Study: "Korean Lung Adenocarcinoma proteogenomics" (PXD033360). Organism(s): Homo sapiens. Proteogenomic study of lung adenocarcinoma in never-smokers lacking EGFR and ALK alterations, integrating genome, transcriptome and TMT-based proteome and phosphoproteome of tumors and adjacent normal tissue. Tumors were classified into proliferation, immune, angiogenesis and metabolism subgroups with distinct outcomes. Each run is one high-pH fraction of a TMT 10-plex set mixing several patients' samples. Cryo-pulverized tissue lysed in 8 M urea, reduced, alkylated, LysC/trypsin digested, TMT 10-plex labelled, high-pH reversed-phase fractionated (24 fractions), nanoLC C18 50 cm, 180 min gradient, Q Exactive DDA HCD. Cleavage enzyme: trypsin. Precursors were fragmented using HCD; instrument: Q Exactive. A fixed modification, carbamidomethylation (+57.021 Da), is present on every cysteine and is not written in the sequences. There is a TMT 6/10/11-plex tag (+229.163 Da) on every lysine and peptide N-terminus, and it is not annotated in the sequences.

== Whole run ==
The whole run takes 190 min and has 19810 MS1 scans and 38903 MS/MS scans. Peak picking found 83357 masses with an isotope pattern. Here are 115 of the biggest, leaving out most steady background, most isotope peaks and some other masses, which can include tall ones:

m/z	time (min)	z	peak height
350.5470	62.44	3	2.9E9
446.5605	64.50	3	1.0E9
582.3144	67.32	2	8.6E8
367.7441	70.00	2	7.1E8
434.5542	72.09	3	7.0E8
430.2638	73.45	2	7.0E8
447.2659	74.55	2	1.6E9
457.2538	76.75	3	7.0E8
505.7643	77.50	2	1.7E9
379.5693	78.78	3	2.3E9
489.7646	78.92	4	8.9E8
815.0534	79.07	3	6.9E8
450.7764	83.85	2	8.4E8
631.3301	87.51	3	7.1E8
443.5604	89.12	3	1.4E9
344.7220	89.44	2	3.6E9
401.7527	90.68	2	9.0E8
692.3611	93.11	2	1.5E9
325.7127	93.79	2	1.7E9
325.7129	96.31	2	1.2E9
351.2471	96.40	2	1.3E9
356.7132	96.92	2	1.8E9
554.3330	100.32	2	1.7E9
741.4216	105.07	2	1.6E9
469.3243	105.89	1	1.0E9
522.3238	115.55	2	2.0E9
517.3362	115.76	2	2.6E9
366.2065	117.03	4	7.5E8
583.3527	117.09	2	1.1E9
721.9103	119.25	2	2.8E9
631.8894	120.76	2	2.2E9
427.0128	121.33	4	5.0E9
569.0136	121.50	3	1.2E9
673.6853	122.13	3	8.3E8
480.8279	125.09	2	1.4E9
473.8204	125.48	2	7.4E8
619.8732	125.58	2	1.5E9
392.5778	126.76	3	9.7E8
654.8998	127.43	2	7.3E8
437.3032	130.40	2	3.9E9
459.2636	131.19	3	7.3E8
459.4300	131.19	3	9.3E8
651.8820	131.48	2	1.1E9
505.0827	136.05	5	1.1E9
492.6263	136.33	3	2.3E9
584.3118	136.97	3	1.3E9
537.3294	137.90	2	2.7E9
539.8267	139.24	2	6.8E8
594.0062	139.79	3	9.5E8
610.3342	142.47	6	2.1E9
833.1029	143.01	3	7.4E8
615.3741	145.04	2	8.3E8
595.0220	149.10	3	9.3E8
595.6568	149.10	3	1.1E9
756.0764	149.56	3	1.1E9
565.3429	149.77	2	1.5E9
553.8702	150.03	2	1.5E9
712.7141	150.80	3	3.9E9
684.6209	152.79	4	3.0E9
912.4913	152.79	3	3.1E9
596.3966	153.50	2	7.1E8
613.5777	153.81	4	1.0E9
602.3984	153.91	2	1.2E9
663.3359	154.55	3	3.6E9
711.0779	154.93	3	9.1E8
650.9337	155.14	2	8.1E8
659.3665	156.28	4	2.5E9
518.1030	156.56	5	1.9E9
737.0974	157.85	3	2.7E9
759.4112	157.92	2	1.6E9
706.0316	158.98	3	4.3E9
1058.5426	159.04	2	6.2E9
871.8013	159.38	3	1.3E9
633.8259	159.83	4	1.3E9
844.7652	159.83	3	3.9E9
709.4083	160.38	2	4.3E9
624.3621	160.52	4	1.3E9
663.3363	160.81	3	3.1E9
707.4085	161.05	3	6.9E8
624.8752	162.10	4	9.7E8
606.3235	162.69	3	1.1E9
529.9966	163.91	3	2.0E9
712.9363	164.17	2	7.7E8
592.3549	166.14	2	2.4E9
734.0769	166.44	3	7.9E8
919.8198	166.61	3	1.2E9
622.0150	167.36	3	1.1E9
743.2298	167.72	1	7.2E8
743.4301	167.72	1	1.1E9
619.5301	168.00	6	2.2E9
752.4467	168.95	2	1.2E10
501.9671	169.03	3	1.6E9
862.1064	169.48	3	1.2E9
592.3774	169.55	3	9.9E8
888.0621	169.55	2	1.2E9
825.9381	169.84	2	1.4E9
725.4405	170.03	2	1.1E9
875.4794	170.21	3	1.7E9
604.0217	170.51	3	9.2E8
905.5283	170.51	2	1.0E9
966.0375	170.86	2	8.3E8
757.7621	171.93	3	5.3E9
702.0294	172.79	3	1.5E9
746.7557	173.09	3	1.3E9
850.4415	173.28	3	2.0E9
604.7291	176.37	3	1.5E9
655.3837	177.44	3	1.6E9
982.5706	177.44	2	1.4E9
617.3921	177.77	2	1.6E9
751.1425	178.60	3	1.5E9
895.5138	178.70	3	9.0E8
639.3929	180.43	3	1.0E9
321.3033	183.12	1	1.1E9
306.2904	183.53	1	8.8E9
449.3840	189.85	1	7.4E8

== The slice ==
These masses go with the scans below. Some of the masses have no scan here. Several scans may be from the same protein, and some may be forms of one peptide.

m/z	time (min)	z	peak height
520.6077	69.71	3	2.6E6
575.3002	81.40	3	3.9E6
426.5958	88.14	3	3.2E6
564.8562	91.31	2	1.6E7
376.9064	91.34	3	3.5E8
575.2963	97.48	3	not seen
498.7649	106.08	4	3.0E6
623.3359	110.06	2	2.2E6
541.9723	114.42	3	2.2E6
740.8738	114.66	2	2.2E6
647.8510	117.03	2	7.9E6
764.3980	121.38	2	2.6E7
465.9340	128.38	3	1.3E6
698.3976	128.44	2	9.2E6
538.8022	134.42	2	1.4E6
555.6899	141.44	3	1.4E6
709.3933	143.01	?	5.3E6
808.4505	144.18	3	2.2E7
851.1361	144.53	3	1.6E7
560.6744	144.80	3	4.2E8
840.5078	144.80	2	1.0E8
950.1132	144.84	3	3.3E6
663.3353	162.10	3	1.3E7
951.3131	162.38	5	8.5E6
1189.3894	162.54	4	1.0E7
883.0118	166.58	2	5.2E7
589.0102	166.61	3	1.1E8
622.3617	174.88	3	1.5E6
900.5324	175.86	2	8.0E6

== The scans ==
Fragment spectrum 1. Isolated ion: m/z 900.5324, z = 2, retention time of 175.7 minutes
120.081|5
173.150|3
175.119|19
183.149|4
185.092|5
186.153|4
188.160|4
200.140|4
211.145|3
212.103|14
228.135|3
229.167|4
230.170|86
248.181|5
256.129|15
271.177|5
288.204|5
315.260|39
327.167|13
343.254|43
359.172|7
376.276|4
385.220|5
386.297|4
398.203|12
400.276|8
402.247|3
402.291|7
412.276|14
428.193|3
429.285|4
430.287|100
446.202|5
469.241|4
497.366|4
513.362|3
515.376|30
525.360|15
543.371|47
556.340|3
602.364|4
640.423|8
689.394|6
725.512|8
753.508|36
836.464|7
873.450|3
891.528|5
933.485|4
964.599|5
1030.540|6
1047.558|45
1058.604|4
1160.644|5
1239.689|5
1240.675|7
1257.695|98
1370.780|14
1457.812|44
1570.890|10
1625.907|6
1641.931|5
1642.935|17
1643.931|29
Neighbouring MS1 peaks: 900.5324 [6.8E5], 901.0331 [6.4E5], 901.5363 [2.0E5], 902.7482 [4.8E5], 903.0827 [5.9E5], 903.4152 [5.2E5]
Peaks accounted for: y1 175.119 | y2 288.204 | y3 402.247 | y5 602.364 | y6 689.394 | y7 836.464 | y9 1047.558 | y10 1160.644 | y11 1257.695 | y12 1370.780 | y13 1457.812 | b1 343.254 | b2 430.287 | b3 543.371 | b4 640.423 | b5 753.508 | b7 964.599 | y2-17 271.177 | y3-17 385.220 | y8-17 933.485 | y9-17 1030.540 | y11-18 1239.689 | y11-17 1240.675 | b2-18 412.276 | b3-18 525.360 | a1 315.260 | a2 402.291 | a3 515.376 | a5 725.512 | p-18^2 891.528 | int(LP-28) 183.149 | int(LN-28) 200.140 | int(LP) 211.145 | int(PN) 212.103 | int(LN) 228.135 | int(PNF) 359.172 | int(PNFS) 446.202 | imm F 120.081 | whole tag 230.170
Best match: ISLPLPNFSSLNLR (prob. 0.99)
From: Vimentin (VIM, P08670)

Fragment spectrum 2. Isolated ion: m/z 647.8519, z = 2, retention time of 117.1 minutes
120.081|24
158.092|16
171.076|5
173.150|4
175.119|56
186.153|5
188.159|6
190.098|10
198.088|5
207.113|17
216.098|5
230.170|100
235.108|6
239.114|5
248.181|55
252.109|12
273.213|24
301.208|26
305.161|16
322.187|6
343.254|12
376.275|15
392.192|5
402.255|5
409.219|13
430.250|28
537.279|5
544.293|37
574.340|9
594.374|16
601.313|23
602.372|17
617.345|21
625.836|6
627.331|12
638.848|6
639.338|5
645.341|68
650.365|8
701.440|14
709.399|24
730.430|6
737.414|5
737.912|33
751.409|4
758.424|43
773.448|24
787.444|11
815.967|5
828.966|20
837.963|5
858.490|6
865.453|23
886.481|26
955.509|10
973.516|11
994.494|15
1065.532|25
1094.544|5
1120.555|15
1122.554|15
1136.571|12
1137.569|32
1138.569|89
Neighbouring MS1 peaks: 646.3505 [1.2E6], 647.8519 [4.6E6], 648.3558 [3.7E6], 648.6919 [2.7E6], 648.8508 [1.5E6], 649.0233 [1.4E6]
Peaks accounted for: y1 175.119 | y2 322.187 | y3 409.219 | y4 537.279 | y5 650.365 | y6 751.409 | y7 865.453 | y8 994.494 | b1 301.208 | b2 430.250 | b3 544.293 | b4 645.341 | b5 758.424 | b6 886.481 | b7 973.516 | y1-17 158.092 | y2-17 305.161 | y3-17 392.192 | b4-18 627.331 | b7-18 955.509 | a1 273.213 | a2 402.255 | a4 617.345 | a5 730.430 | a6 858.490 | p-18^2 638.848 | p-17^2 639.338 | int(NT-18) 198.088 | int(SF-28) 207.113 | int(NT) 216.098 | int(SF) 235.108 | imm F 120.081 | whole tag 230.170
Best match: AENTLQSFR (prob. 0.99)
From: Vimentin (VIM, P08670)

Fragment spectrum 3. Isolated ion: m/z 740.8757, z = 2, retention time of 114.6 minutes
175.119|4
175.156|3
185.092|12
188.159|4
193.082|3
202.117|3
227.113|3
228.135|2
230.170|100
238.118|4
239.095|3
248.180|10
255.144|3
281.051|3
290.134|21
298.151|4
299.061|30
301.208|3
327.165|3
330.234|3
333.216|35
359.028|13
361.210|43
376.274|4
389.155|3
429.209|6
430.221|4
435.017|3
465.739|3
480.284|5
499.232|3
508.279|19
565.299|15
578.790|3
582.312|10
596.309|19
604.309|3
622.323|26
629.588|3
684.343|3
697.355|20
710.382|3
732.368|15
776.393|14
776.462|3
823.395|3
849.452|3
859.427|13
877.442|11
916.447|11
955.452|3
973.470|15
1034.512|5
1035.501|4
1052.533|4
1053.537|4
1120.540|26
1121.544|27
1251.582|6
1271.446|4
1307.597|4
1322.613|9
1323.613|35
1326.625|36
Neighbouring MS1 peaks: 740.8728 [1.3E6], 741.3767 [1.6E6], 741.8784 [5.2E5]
Peaks accounted for: y2 193.082 | y3 290.134 | y6 604.309 | y9 859.427 | y9^2 430.221 | y10 916.447 | y11 973.470 | y12 1120.540 | b1 361.210 | b2 508.279 | b3 565.299 | b4 622.323 | b6 776.393 | b7 877.442 | b9 1035.501 | b10^2 596.309 | y4-17 429.209 | y11-18 955.452 | a1 333.216 | a2 480.284 | a7 849.452 | p-17^2 732.368 | int(PS) 185.092 | int(PGTA) 327.165 | whole tag 230.170 | y12+i 1121.544
Best match: MFGGPGTASRPSS (prob. 0.99)
From: Vimentin (VIM, P08670)

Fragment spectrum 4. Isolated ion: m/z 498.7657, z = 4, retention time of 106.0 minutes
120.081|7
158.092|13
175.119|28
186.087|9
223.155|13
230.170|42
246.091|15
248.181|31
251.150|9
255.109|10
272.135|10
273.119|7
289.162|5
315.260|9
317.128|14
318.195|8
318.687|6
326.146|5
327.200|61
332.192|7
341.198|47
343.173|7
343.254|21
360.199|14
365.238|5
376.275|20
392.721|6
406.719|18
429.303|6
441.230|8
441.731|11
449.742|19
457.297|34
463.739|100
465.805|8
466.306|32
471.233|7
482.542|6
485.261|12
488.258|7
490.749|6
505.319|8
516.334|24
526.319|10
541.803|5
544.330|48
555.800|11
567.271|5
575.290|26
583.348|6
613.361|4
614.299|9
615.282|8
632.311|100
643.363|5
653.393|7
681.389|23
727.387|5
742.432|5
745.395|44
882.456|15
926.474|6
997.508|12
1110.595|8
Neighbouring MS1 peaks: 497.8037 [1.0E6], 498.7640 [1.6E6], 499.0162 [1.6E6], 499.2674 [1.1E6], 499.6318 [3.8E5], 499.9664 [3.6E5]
Peaks accounted for: y1 175.119 | y2 289.162 | y3 360.199 | y4 488.258 | y5 575.290 | y6 632.311 | y7 745.395 | y8 882.456 | y8^2 441.731 | b1 343.254 | b2 457.297 | b3 544.330 | b4 681.389 | b4^2 341.198 | b5^2 406.719 | b6 926.474 | b6^2 463.739 | b7 997.508 | b8 1110.595 | b8^2 555.800 | y1-17 158.092 | y2-17 272.135 | y3-17 343.173 | y4-17 471.233 | y6-18 614.299 | y6-17 615.282 | y7-18 727.387 | b3-18 526.319 | b4-18^2 332.192 | b7-17^2 490.749 | a1 315.260 | a2 429.303 | a3 516.334 | a4 653.393 | int(NA) 186.087 | int(LH-28) 223.155 | int(MN) 246.091 | int(LH) 251.150 | int(GSQ-18) 255.109 | int(GSQ) 273.119 | int(MNA) 317.128 | whole tag 230.170
Best match: LNSHMNALHLGSQANR (prob. 0.99)
From: Glucose-6-phosphate 1-dehydrogenase (G6PD, P11413)

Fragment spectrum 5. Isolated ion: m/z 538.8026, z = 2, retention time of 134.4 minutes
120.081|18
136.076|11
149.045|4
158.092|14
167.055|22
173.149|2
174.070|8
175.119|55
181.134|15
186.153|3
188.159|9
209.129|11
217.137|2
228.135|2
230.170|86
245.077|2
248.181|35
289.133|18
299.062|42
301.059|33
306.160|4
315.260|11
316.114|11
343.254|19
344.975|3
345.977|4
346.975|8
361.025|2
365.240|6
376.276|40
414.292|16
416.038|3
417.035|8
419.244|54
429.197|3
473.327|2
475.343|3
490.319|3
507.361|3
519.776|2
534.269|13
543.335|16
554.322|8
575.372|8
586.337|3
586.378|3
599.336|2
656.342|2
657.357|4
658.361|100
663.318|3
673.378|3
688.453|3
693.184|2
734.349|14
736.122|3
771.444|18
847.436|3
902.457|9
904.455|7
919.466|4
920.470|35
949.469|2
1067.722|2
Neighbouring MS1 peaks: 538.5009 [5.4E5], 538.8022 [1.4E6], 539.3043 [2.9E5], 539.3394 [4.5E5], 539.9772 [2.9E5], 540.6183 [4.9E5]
Peaks accounted for: y1 175.119 | y2 306.160 | y3 419.244 | y4 534.269 | y5 663.318 | y6 734.349 | b1 343.254 | b2 414.292 | b3 543.335 | b4 658.361 | b5 771.444 | y1-17 158.092 | y2-17 289.133 | a1 315.260 | int(ED) 245.077 | int(AED) 316.114 | int(AEDI) 429.197 | whole tag 230.170
Best match: LAEDIMR (prob. 0.99)
From: Vimentin (VIM, P08670)

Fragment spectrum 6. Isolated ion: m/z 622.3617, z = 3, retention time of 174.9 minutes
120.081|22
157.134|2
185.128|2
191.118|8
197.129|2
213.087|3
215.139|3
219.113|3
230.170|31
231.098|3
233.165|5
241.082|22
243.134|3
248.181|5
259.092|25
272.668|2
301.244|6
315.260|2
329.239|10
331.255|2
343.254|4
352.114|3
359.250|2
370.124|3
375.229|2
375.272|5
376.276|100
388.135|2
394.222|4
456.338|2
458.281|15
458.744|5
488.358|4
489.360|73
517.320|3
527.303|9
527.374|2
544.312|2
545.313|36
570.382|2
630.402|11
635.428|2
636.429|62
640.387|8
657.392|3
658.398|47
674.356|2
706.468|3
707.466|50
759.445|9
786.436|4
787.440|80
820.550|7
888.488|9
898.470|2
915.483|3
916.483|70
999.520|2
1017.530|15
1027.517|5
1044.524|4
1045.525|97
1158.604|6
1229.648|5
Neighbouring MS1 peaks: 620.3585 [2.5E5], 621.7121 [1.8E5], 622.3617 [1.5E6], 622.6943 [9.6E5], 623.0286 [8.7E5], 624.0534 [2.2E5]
Peaks accounted for: y1 376.276 | y2 489.360 | y3 636.429 | y4 707.466 | y5 820.550 | b1 329.239 | b2 458.281 | b3 545.313 | b4 658.398 | b5 787.440 | b6 916.483 | b7 1045.525 | b8 1158.604 | b9 1229.648 | y1-17 359.250 | b3-18 527.303 | b4-18 640.387 | b6-18 898.470 | b7-18 1027.517 | a1 301.244 | a3 517.320 | a4 630.402 | a5 759.445 | a6 888.488 | a7 1017.530 | int(IA-28) 157.134 | int(IA) 185.128 | int(AF-28) 191.118 | int(LQ(deam)-28) 215.139 | int(AF) 219.113 | int(Q(deam)E-28) 231.098 | int(Q(deam)E-18) 241.082 | int(LQ(deam)) 243.134 | int(Q(deam)E) 259.092 | int(Q(deam)EE-18) 370.124 | int(Q(deam)EE) 388.135 | imm F 120.081 | whole tag 230.170
Best match: VESLQ(deam)EEIAFLK (prob. 0.99)
From: Vimentin (VIM, P08670)

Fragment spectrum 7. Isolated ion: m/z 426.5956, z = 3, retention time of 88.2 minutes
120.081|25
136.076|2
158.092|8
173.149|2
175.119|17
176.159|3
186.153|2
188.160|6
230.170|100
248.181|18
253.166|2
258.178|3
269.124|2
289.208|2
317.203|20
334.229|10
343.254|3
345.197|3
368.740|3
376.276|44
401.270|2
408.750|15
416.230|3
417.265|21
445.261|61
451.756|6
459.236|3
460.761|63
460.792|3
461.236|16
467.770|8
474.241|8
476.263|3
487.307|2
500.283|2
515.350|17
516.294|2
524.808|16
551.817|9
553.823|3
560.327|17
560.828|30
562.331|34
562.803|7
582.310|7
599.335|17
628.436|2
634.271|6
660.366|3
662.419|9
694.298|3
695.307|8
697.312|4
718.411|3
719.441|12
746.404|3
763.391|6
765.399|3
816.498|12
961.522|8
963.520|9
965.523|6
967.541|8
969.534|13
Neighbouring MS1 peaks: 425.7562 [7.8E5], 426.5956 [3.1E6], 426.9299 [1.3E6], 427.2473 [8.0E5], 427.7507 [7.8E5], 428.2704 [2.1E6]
Peaks accounted for: y1 376.276 | y4^2 368.740 | y5^2 417.265 | b1 317.203 | b2 445.261 | b4 599.335 | b5 746.404 | b6^2 451.756 | y2-17 515.350 | y2-17^2 258.178 | y3-17 662.419 | y4-17 719.441 | y5-17 816.498 | y5-17^2 408.750 | b4-17 582.310 | a1 289.208 | a5 718.411 | imm F 120.081 | whole tag 230.170
Best match: SQPGFRK (prob. 0.99)
From: Probable U3 small nucleolar RNA-associated protein 11 (UTP11, Q9Y3A2)

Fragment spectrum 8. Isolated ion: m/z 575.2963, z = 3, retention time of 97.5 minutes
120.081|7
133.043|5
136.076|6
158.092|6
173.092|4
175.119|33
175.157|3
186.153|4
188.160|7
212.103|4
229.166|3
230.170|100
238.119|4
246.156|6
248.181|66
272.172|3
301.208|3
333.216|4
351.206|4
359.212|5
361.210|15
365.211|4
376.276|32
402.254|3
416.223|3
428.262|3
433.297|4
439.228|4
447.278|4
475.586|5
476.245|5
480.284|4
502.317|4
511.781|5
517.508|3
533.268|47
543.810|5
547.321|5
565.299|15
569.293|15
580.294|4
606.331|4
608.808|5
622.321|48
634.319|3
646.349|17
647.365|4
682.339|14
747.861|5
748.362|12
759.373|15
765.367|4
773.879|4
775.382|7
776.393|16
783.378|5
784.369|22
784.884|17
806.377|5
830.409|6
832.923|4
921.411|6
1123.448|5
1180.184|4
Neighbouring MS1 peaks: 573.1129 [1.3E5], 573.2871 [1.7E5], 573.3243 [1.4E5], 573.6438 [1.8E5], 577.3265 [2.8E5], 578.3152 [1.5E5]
Relative to scan 3, this peptide measures about 243.13 Da heavier. The peaks in common include that scan's b1, b3, b4 and b6. Shifted by that mass: scan 3's y3 to 533.268 (y5 here).
Peaks accounted for: y1 175.119 | y5 533.268 | y12^2 580.294 | y13^2 608.808 | y14^2 682.339 | b1 361.210 | b3 565.299 | b4 622.321 | b6 776.393 | b14^2 775.382 | y1-17 158.092 | y7-17 759.373 | y8-17 830.409 | a1 333.216 | a2 480.284 | p-18^3 569.293 | int(GGP) 212.103 | int(TASR) 416.223 | imm F 120.081 | whole tag 230.170
Best match: MFGGPGTASRPSSSR (prob. 0.99)
From: Vimentin (VIM, P08670)

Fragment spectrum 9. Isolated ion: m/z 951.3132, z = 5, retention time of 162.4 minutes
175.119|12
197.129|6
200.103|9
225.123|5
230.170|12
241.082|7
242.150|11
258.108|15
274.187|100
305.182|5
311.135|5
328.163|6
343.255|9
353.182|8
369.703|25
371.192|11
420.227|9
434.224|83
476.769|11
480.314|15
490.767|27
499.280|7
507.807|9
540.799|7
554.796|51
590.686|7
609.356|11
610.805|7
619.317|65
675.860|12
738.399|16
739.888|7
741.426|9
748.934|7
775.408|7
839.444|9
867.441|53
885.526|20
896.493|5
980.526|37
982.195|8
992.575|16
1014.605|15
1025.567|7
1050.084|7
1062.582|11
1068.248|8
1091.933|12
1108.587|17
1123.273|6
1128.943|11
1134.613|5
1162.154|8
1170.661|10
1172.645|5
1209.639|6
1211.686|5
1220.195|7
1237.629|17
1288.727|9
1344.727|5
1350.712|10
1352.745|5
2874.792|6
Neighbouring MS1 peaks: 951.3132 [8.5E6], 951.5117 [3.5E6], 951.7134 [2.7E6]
Peaks accounted for: y1 175.119 | y2 274.187 | y9 1014.605 | y9^2 507.807 | y14^2 885.526 | y14^3 590.686 | y16^2 992.575 | y17^2 1050.084 | y19^2 1170.661 | y20^2 1220.195 | y21^2 1288.727 | y22^2 1352.745 | y25^3 1025.567 | y26^3 1068.248 | y27^3 1091.933 | y28^3 1134.613 | b1 343.255 | b2 480.314 | b3 609.356 | b3^2 305.182 | b4 738.399 | b4^2 369.703 | b5 867.441 | b5^2 434.224 | b6 980.526 | b6^2 490.767 | b7 1108.587 | b7^2 554.796 | b8 1237.629 | b8^2 619.317 | b9 1350.712 | b9^2 675.860 | b10^2 739.888 | b11^2 775.408 | b12^2 839.444 | y19-17^2 1162.154 | y20-17^2 1211.686 | b8-17^2 610.805 | a8 1209.639 | int(QA) 200.103 | int(IQ) 242.150 | int(QE) 258.108 | int(QAQ) 328.163 | int(EIQ-18) 353.182 | int(EIQ) 371.192 | whole tag 230.170
Best match: LHEEEIQELQAQIQEQHVQIDVDVSKPDLTAALRDVR isolated at M+1 (prob. 0.95)
From: Vimentin (VIM, P08670)

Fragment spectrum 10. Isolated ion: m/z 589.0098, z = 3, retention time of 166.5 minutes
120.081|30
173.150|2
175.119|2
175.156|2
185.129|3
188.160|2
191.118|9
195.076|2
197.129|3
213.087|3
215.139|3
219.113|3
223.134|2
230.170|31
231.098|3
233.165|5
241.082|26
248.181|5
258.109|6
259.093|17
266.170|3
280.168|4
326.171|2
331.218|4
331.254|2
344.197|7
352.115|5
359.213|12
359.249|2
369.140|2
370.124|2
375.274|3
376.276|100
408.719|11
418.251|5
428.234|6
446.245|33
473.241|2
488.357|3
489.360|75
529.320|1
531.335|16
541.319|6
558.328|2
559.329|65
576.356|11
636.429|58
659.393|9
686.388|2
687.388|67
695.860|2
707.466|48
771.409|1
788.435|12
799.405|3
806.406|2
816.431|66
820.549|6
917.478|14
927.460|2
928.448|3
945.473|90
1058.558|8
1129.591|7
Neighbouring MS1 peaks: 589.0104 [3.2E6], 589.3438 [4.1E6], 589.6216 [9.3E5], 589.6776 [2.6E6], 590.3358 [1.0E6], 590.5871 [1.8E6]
Against scan 6, the neutral mass is about 100.06 Da lighter. The peaks in common include that scan's y1, y2, y3, y4 and y5. Shifted by that mass: scan 6's b5 to 687.388 (b4 here), b6 to 816.431 (b5 here), b7 to 945.473 (b6 here), b8 to 1058.558 (b7 here), b9 to 1129.591 (b8 here).
Peaks accounted for: y1 376.276 | y2 489.360 | y3 636.429 | y4 707.466 | y5 820.549 | b1 359.213 | b2 446.245 | b3 559.329 | b4 687.388 | b5 816.431 | b6 945.473 | b7 1058.558 | b8 1129.591 | y1-17 359.249 | b2-18 428.234 | b3-18 541.319 | b5-17 799.405 | b6-18 927.460 | b6-17 928.448 | a1 331.218 | a2 418.251 | a3 531.335 | a4 659.393 | a5 788.435 | a6 917.478 | int(IA) 185.129 | int(AF-28) 191.118 | int(AF) 219.113 | int(EE-28) 231.098 | int(EE-18) 241.082 | int(QE) 258.109 | int(EE) 259.093 | imm F 120.081 | whole tag 230.170
Best match: ESLQEEIAFLK (prob. 0.99)
From: Vimentin (VIM, P08670)

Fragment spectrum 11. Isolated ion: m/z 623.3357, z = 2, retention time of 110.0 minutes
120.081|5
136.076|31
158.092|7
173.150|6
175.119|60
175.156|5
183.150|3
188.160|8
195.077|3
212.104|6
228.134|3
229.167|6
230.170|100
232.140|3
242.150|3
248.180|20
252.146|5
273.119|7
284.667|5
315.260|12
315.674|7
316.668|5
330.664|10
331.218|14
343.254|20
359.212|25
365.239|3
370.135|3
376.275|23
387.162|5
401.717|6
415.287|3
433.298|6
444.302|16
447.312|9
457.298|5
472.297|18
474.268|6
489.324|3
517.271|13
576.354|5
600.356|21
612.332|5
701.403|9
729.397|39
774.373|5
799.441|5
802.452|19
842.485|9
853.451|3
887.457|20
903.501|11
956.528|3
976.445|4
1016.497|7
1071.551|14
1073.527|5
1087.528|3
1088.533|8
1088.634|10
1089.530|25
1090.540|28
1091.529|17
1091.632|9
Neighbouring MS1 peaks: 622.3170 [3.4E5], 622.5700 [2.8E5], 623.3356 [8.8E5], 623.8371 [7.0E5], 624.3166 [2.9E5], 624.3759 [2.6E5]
Peaks accounted for: y1 175.119 | y4 517.271 | y6 774.373 | y7 887.457 | b1 359.212 | b2 472.297 | b3 600.356 | b4 729.397 | b5 842.485 | b6 956.528 | b7 1071.551 | y1-17 158.092 | y2-17 273.119 | y3-17 387.162 | a1 331.218 | a2 444.302 | a4 701.403 | whole tag 230.170
Best match: ELQELNDR (prob. 0.99)
From: Vimentin (VIM, P08670) (or a close relative)

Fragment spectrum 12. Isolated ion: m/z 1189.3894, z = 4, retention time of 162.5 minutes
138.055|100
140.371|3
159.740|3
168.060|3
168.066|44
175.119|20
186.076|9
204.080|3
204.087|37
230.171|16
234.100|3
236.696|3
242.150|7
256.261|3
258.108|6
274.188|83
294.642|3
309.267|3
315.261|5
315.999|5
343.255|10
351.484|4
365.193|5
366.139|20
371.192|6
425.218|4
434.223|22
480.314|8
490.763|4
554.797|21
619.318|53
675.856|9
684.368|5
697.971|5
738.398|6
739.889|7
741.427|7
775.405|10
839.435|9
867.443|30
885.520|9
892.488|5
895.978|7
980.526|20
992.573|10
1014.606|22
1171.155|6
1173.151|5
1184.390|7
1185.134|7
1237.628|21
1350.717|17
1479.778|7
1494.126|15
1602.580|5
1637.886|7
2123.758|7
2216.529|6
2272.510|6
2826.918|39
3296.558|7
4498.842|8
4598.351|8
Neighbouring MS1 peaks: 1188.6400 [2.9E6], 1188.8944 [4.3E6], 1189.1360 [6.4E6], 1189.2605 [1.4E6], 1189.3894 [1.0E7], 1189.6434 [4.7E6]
Peaks accounted for: y1 175.119 | y2 274.188 | y9 1014.606 | y14^2 885.520 | y16^2 992.573 | y19^2 1171.155 | y27^2 1637.886 | b1 343.255 | b2 480.314 | b4 738.398 | b5 867.443 | b5^2 434.223 | b6 980.526 | b6^2 490.763 | b7^2 554.797 | b8 1237.628 | b8^2 619.318 | b9 1350.717 | b9^2 675.856 | b10^2 739.889 | b11^2 775.405 | b12^2 839.435 | b13^2 895.978 | b5-18^2 425.218 | a1 315.261 | p-18^4 1184.390 | int(IQ) 242.150 | int(QE) 258.108 | int(QHV) 365.193 | int(EIQ) 371.192 | whole tag 230.171
Best match: LHEEEIQELQAQIQEQHVQ(deam)IDVDVSKPDLTAALRDVR isolated at M+2 (prob. 0.45); or LHEEEIQELQAQIQEQHVQIDVDVSKPDLTAALRDVR isolated at M+3 (prob. 0.25); or LHEEEIQELQAQIQ(deam)EQHVQIDVDVSKPDLTAALRDVR isolated at M+2 (prob. 0.10); or LHEEEIQELQAQIQEQ(deam)HVQIDVDVSKPDLTAALRDVR isolated at M+2 (prob. 0.10)
From: Vimentin (VIM, P08670)

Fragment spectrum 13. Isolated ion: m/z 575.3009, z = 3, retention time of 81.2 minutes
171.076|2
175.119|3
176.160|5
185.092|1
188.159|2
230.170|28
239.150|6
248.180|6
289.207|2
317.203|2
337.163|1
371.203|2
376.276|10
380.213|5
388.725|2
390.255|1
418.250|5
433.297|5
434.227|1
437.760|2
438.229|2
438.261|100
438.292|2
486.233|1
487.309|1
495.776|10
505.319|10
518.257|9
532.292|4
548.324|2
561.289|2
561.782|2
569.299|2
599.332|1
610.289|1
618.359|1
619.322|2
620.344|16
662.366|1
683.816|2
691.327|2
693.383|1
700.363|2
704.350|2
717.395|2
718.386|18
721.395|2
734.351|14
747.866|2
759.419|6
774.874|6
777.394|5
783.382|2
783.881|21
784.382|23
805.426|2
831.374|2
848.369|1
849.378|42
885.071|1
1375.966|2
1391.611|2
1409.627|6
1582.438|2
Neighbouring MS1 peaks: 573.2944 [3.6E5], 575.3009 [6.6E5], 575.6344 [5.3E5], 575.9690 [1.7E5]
Peaks accounted for: y1 376.276 | y2 505.319 | y3 620.344 | y4^2 388.725 | y5^2 438.261 | y6^2 495.776 | y10^2 704.350 | b1 317.203 | b2 418.250 | b3 532.292 | b4 619.322 | b5 734.351 | b6 849.378 | b9^2 610.289 | y2-18 487.309 | y4-17 759.419 | y4-17^2 380.213 | b6-18 831.374 | a1 289.207 | a2 390.255 | p-18^3 569.299 | int(DVR) 371.203 | int(DDVR) 486.233 | whole tag 230.170
Best match: STNSDDVRDEK (prob. 0.99)
From: Glucose-6-phosphate 1-dehydrogenase (G6PD, P11413)

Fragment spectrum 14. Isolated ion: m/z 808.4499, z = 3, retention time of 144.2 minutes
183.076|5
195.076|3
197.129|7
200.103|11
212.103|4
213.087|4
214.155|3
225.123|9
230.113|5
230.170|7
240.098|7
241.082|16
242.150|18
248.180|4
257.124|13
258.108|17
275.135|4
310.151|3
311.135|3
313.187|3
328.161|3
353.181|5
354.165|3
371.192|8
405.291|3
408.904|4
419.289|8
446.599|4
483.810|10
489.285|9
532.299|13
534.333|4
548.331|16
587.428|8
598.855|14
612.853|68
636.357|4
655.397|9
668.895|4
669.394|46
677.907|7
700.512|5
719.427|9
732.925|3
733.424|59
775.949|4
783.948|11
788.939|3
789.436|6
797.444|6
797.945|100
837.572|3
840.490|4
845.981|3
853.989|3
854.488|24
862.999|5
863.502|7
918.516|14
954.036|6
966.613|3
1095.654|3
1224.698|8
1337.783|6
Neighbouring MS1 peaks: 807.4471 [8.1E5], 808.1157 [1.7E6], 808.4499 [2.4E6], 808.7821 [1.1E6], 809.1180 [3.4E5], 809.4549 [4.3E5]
Peaks accounted for: b1 587.428 | b2 700.512 | b3 837.572 | b3^2 419.289 | b4 966.613 | b4^2 483.810 | b5 1095.654 | b5^2 548.331 | b6 1224.698 | b6^2 612.853 | b7 1337.783 | b7^2 669.394 | b8^2 733.424 | b9^2 797.945 | b10^2 854.488 | b11^2 918.516 | b12^2 954.036 | y2-18 258.108 | y3-18 371.192 | b9-18^2 788.939 | b9-17^2 789.436 | b10-17^2 845.981 | int(QA) 200.103 | int(IQ-28) 214.155 | int(IQ) 242.150 | int(LQA) 313.187 | int(QAQ) 328.161 | whole tag 230.170
Best match: KLHEEEIQELQAQIQE (prob. 0.90)
From: Vimentin (VIM, P08670)

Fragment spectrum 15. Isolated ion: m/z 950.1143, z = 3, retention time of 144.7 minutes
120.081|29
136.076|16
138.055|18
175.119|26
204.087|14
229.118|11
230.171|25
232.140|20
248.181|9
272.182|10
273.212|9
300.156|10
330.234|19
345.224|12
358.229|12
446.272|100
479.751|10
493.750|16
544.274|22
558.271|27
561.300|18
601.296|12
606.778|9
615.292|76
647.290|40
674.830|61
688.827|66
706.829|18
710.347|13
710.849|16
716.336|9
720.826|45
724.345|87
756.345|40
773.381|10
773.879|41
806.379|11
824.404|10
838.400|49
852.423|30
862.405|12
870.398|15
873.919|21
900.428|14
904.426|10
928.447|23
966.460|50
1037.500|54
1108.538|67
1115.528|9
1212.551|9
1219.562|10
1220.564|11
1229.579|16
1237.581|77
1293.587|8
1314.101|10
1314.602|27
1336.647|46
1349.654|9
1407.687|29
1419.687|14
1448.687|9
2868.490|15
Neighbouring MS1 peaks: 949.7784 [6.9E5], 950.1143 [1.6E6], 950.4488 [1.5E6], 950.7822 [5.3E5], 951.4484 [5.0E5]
Peaks accounted for: y1 175.119 | y2 232.140 | y3 345.224 | y4 446.272 | y5 561.300 | y7 852.423 | y8 966.460 | y9 1037.500 | y10 1108.538 | y11 1237.581 | y12 1336.647 | y13 1407.687 | b1 358.229 | b8 1293.587 | b8^2 647.290 | b9^2 720.826 | b10^2 756.345 | b12^2 870.398 | y5-17 544.274 | y11-18 1219.562 | y11-17 1220.564 | b4-17 773.381 | b5-17 904.426 | b7-64 1115.528 | b8-64 1229.579 | a1 330.234 | p-64^3 928.447 | int(VE) 229.118 | int(AVE) 300.156 | imm F 120.081 | imm Y 136.076 | whole tag 230.171
Best match: QM(ox)REMEENFAVEAANYQDTIGR isolated at M+1 (prob. 0.70); or QMREM(ox)EENFAVEAANYQDTIGR isolated at M+1 (prob. 0.25)
From: Vimentin (VIM, P08670)

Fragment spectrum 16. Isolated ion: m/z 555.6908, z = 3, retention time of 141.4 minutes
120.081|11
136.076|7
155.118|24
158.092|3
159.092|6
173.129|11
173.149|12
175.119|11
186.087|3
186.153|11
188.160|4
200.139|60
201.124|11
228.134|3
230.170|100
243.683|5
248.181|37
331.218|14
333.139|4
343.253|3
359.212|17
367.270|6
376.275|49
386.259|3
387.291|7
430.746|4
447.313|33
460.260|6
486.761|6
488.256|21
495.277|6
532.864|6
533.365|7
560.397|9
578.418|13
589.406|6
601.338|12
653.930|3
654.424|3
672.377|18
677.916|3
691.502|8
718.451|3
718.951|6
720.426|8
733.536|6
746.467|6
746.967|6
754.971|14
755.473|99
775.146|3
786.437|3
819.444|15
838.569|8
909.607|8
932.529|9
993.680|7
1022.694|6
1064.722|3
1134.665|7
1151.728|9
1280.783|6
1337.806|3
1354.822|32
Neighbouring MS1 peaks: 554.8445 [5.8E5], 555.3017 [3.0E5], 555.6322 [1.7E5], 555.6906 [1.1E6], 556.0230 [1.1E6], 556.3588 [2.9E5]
Peaks accounted for: y1 376.275 | y2 733.536 | y2^2 367.270 | y4 993.680 | y5 1064.722 | y5^2 532.864 | y6^2 589.406 | y7^2 653.930 | b1 359.212 | b2 488.256 | b3 601.338 | b4 672.377 | b5 819.444 | b6 932.529 | a1 331.218 | a2 460.260 | imm F 120.081 | whole tag 230.170 | y5^2+i 533.365
Best match: EEIAFLKK (prob. 0.99)
From: Vimentin (VIM, P08670) (or a close relative)

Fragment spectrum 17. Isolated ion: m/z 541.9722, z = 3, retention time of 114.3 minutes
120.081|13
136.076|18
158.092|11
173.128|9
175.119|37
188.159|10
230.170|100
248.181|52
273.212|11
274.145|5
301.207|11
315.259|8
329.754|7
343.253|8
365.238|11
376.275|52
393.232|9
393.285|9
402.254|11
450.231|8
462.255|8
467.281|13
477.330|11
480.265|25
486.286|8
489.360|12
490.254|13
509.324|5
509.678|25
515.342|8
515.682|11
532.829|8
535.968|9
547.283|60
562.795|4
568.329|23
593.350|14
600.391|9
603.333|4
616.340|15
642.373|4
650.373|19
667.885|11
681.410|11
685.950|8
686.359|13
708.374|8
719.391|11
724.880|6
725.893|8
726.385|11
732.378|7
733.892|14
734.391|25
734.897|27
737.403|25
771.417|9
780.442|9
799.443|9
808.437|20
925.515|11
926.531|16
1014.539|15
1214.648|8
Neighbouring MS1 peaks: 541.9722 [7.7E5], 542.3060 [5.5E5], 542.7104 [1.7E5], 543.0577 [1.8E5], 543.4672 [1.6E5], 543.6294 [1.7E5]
Peaks accounted for: y1 175.119 | y4 450.231 | y5 547.283 | y5^2 274.145 | y12^2 616.340 | b1 393.232 | b2 480.265 | b3 593.350 | b4 650.373 | b5 737.403 | b6 808.437 | y1-17 158.092 | y6-17 686.359 | y7-17 799.443 | y10-17 1014.539 | y12-17 1214.648 | b2-18 462.255 | b5-18 719.391 | a1 365.238 | a6 780.442 | p-18^3 535.968 | imm Y 136.076 | whole tag 230.170
Best match: YSLGSALRPSTSR (prob. 0.99)
From: Vimentin (VIM, P08670)

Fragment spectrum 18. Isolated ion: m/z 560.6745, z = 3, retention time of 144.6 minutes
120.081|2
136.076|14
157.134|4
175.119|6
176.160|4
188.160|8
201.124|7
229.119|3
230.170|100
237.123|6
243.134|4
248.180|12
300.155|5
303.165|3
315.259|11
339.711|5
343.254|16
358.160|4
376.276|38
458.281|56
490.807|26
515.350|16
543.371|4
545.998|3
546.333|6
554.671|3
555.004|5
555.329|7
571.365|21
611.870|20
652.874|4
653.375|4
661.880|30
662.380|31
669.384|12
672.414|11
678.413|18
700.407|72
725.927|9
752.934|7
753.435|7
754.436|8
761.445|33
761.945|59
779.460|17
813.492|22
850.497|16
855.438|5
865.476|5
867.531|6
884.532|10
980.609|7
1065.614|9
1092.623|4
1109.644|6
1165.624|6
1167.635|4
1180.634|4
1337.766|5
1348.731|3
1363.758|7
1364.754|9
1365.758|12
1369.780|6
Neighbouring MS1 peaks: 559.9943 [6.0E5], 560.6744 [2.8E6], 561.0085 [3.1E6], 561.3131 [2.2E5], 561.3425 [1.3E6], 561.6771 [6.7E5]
Peaks accounted for: y1 376.276 | y5 867.531 | y6 980.609 | y6^2 490.807 | y7 1109.644 | y7^2 555.329 | y8^2 611.870 | y9 1337.766 | y9^2 669.384 | b1 343.254 | b2 458.281 | b3 571.365 | b4 700.407 | b5 813.492 | b6 884.532 | b9^2 652.874 | y2-17 515.350 | y3-17 678.413 | y3-17^2 339.711 | y4-17 779.460 | y5-17 850.497 | y7-17 1092.623 | a1 315.259 | a3 543.371 | a4 672.414 | p-18^3 554.671 | p-17^3 555.004 | int(DI-28) 201.124 | int(DI) 229.119 | int(IE) 243.134 | int(DIE) 358.160 | imm Y 136.076 | whole tag 230.170 | b9^2+i 653.375
Best match: LDIEIATYRK (prob. 0.99)
From: Vimentin (VIM, P08670) (or a close relative)

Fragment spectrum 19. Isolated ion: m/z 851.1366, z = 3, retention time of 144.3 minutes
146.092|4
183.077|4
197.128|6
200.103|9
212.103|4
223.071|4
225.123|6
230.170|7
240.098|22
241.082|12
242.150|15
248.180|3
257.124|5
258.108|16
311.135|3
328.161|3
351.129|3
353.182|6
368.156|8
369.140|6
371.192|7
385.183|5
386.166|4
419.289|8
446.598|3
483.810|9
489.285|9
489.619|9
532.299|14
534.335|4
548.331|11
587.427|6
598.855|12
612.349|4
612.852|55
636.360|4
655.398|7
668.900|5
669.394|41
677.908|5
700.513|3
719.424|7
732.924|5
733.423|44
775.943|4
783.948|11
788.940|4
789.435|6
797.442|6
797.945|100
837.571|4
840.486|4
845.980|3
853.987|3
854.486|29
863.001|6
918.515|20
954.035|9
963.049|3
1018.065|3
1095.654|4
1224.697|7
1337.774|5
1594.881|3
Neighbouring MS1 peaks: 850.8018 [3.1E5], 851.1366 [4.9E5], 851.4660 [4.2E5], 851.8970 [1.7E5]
Relative to scan 14, the neutral mass is about 128.06 Da heavier. Shared peaks include that scan's b6^2, b7, b7^2, b8^2, b9^2, b10^2, b11^2 and b12^2.
Peaks accounted for: b1 587.427 | b2 700.513 | b3 837.571 | b3^2 419.289 | b4^2 483.810 | b5 1095.654 | b5^2 548.331 | b6 1224.697 | b6^2 612.852 | b7 1337.774 | b7^2 669.394 | b8^2 733.423 | b9 1594.881 | b9^2 797.945 | b10^2 854.486 | b11^2 918.515 | b12^2 954.035 | b13^2 1018.065 | y2-18 258.108 | y3-18 386.166 | b9-18^2 788.940 | b9-17^2 789.435 | b10-17^2 845.980 | int(QA) 200.103 | int(IQ) 242.150 | int(QAQ) 328.161 | int(EIQ-18) 353.182 | int(EIQ) 371.192 | whole tag 230.170
Best match: KLHEEEIQELQAQIQEQ (prob. 0.90)
From: Vimentin (VIM, P08670)

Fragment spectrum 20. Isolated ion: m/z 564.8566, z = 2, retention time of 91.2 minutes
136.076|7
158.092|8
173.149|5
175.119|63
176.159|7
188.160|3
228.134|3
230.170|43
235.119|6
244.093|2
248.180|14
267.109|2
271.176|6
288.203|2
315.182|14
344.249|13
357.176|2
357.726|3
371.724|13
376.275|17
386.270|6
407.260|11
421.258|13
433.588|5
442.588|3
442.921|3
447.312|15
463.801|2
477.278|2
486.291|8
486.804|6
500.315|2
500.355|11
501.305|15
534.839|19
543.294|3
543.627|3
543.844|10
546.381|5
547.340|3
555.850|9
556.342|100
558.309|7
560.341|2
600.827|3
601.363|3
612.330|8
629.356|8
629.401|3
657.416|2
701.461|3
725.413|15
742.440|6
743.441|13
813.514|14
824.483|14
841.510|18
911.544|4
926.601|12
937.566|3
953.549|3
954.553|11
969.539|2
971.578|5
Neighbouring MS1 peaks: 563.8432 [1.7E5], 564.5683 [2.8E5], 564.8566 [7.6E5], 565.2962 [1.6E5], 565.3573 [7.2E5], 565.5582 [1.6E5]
Peaks accounted for: y1 175.119 | y2 288.203 | y4 500.355 | y5 629.401 | y6 743.441 | b1 386.270 | b2 500.315 | b3 629.356 | b4 742.440 | b4^2 371.724 | b5 841.510 | b5^2 421.258 | y1-17 158.092 | y2-17 271.176 | b3-17 612.330 | b4-17 725.413 | b5-17 824.483 | b6-17 937.566 | a3 601.363 | a5 813.514 | p-18^2 555.850 | p-17^2 556.342 | int(NE) 244.093 | int(NEL) 357.176 | whole tag 230.170
Best match: RNELVIR (prob. 0.99)
From: Glucose-6-phosphate 1-dehydrogenase (G6PD, P11413)

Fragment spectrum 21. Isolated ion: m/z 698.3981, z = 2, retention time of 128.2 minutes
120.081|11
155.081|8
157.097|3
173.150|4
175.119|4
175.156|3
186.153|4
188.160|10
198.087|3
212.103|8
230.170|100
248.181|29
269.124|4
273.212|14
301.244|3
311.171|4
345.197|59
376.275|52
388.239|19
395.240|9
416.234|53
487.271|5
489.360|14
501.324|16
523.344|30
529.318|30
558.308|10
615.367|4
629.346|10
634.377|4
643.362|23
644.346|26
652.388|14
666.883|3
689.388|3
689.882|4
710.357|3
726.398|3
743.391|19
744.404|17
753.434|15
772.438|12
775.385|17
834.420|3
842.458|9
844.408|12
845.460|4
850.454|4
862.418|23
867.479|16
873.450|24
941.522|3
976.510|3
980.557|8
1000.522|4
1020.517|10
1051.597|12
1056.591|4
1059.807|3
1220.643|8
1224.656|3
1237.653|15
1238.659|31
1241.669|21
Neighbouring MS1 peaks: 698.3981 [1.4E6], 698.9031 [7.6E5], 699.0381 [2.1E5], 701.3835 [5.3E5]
Peaks accounted for: y1 376.275 | y2 523.344 | y3 652.388 | y4 753.434 | y5 867.479 | y6 980.557 | y7 1051.597 | b1 345.197 | b2 416.234 | b3 529.318 | b4 643.362 | b5 744.404 | b6 873.450 | b7 1020.517 | y3-18 634.377 | y5-17 850.454 | b5-18 726.398 | a2 388.239 | a3 501.324 | a4 615.367 | a6 845.460 | p-18^2 689.388 | p-17^2 689.882 | imm F 120.081 | whole tag 230.170
Best match: DAINTEFK (prob. 0.99)
From: Vimentin (VIM, P08670)

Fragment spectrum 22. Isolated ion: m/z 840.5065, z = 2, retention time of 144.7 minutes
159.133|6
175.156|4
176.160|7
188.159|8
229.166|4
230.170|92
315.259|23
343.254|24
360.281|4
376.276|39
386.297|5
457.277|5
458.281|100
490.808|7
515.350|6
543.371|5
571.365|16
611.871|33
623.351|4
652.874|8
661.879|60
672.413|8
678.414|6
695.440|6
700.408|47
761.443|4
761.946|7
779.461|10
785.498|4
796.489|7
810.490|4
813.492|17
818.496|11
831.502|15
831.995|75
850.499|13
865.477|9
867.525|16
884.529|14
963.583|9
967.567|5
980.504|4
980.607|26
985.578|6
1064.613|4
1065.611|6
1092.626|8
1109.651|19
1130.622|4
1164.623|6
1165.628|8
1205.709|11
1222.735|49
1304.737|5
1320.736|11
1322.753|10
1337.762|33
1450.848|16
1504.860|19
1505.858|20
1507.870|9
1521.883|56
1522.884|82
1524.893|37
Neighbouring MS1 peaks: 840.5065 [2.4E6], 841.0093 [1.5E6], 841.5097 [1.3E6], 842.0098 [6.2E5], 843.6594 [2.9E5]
The same neutral mass as scan 18, in a different charge state and at about the same time. Recurring here: scan 18's b9^2, y1, y5, y6, y6^2, y7, y8^2 and y9.
Peaks accounted for: y1 376.276 | y3 695.440 | y4 796.489 | y5 867.525 | y6 980.607 | y6^2 490.808 | y7 1109.651 | y8 1222.735 | y8^2 611.871 | y9 1337.762 | b1 343.254 | b2 458.281 | b3 571.365 | b4 700.408 | b5 813.492 | b6 884.529 | b7 985.578 | b9 1304.737 | b9^2 652.874 | y2-17 515.350 | y3-17 678.414 | y4-17 779.461 | y5-17 850.499 | y6-17 963.583 | y7-17 1092.626 | y8-17 1205.709 | y9-17 1320.736 | b7-18 967.567 | b8-18 1130.622 | a1 315.259 | a3 543.371 | a4 672.413 | a5 785.498 | p-18^2 831.502 | p-17^2 831.995 | whole tag 230.170
Best match: LDIEIATYRK (prob. 0.99)
From: Vimentin (VIM, P08670) (or a close relative)

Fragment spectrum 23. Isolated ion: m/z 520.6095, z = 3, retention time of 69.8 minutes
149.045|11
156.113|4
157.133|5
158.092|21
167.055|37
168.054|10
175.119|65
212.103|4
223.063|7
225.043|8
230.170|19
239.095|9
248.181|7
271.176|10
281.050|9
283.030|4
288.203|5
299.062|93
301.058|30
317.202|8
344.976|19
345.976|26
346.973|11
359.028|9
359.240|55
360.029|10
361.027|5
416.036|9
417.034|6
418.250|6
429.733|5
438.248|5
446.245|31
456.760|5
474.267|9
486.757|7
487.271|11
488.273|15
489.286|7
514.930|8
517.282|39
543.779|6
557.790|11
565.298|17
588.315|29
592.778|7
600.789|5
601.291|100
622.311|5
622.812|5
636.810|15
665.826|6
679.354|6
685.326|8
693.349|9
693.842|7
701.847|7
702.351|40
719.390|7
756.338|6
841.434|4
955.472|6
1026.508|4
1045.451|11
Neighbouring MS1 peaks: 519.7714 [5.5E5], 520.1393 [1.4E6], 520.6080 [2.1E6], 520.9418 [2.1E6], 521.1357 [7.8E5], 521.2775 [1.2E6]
Peaks accounted for: y1 175.119 | y2 288.203 | y3 359.240 | y4 474.267 | y10^2 557.790 | y11^2 622.311 | b1 317.202 | b2 446.245 | b3 517.282 | b4 588.315 | b6^2 429.733 | b7^2 486.757 | b8^2 543.779 | b9^2 601.291 | b10^2 636.810 | b11^2 693.349 | y1-17 158.092 | y2-17 271.176 | y9-17 1026.508 | b6-17 841.434 | b7-17 955.472 | b9-17^2 592.778 | a2 418.250 | a3 489.286 | p-17^3 514.930 | whole tag 230.170 | y11^2+i 622.812
Best match: SEAANRNNDALR (prob. 0.99)
From: Vimentin (VIM, P08670)

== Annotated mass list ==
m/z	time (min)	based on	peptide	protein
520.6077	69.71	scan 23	SEAANRNNDALR	VIM
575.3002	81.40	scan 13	STNSDDVRDEK	G6PD
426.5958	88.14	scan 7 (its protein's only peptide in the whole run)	SQPGFRK	UTP11 (rests on one peptide)
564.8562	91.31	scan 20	RNELVIR	G6PD
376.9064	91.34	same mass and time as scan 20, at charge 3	RNELVIR	G6PD
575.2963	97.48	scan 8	MFGGPGTASRPSSSR	VIM
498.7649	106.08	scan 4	LNSHMNALHLGSQANR	G6PD
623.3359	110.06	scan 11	ELQELNDR	VIM (or a close relative)
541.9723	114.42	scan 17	YSLGSALRPSTSR	VIM
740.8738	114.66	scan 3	MFGGPGTASRPSS	VIM
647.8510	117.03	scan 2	AENTLQSFR	VIM
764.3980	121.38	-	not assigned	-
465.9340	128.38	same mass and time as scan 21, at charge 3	DAINTEFK	VIM
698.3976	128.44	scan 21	DAINTEFK	VIM
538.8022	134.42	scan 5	LAEDIMR	VIM
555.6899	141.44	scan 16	EEIAFLKK	VIM (or a close relative)
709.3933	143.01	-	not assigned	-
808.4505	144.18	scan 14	KLHEEEIQELQAQIQE	VIM
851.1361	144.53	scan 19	KLHEEEIQELQAQIQEQ	VIM
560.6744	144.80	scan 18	LDIEIATYRK	VIM (or a close relative)
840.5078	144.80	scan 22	LDIEIATYRK	VIM (or a close relative)
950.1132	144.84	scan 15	QM(ox)REMEENFAVEAANYQDTIGR isolated at M+1 (site uncertain)	VIM
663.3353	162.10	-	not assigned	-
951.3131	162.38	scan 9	LHEEEIQELQAQIQEQHVQIDVDVSKPDLTAALRDVR isolated at M+1	VIM
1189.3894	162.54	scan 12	LHEEEIQELQAQIQEQHVQ(deam)IDVDVSKPDLTAALRDVR isolated at M+2 (uncertain)	VIM
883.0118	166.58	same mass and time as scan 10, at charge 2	ESLQEEIAFLK	VIM
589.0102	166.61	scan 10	ESLQEEIAFLK	VIM
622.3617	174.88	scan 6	VESLQ(deam)EEIAFLK	VIM
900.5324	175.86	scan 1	ISLPLPNFSSLNLR	VIM

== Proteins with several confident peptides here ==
- Scans 1, 2, 3, 5, 6, 8, 9, 10, 11, 12, 14, 15, 16, 17, 18, 19, 21, 22 and 23: 17 peptides of Vimentin (VIM, P08670). These scans cover residues 14-28, 38-50, 90-97, 106-113, 178-184, 199-207, 224-273, 299-310, 343-364, 393-402 and 411-424 of its 466 residues. 3 of the peptides could also come from a close relative.
- Scans 4, 13 and 20: 3 peptides of Glucose-6-phosphate 1-dehydrogenase (G6PD, P11413). These scans cover residues 121-136, 278-288 and 387-393 of its 515 residues.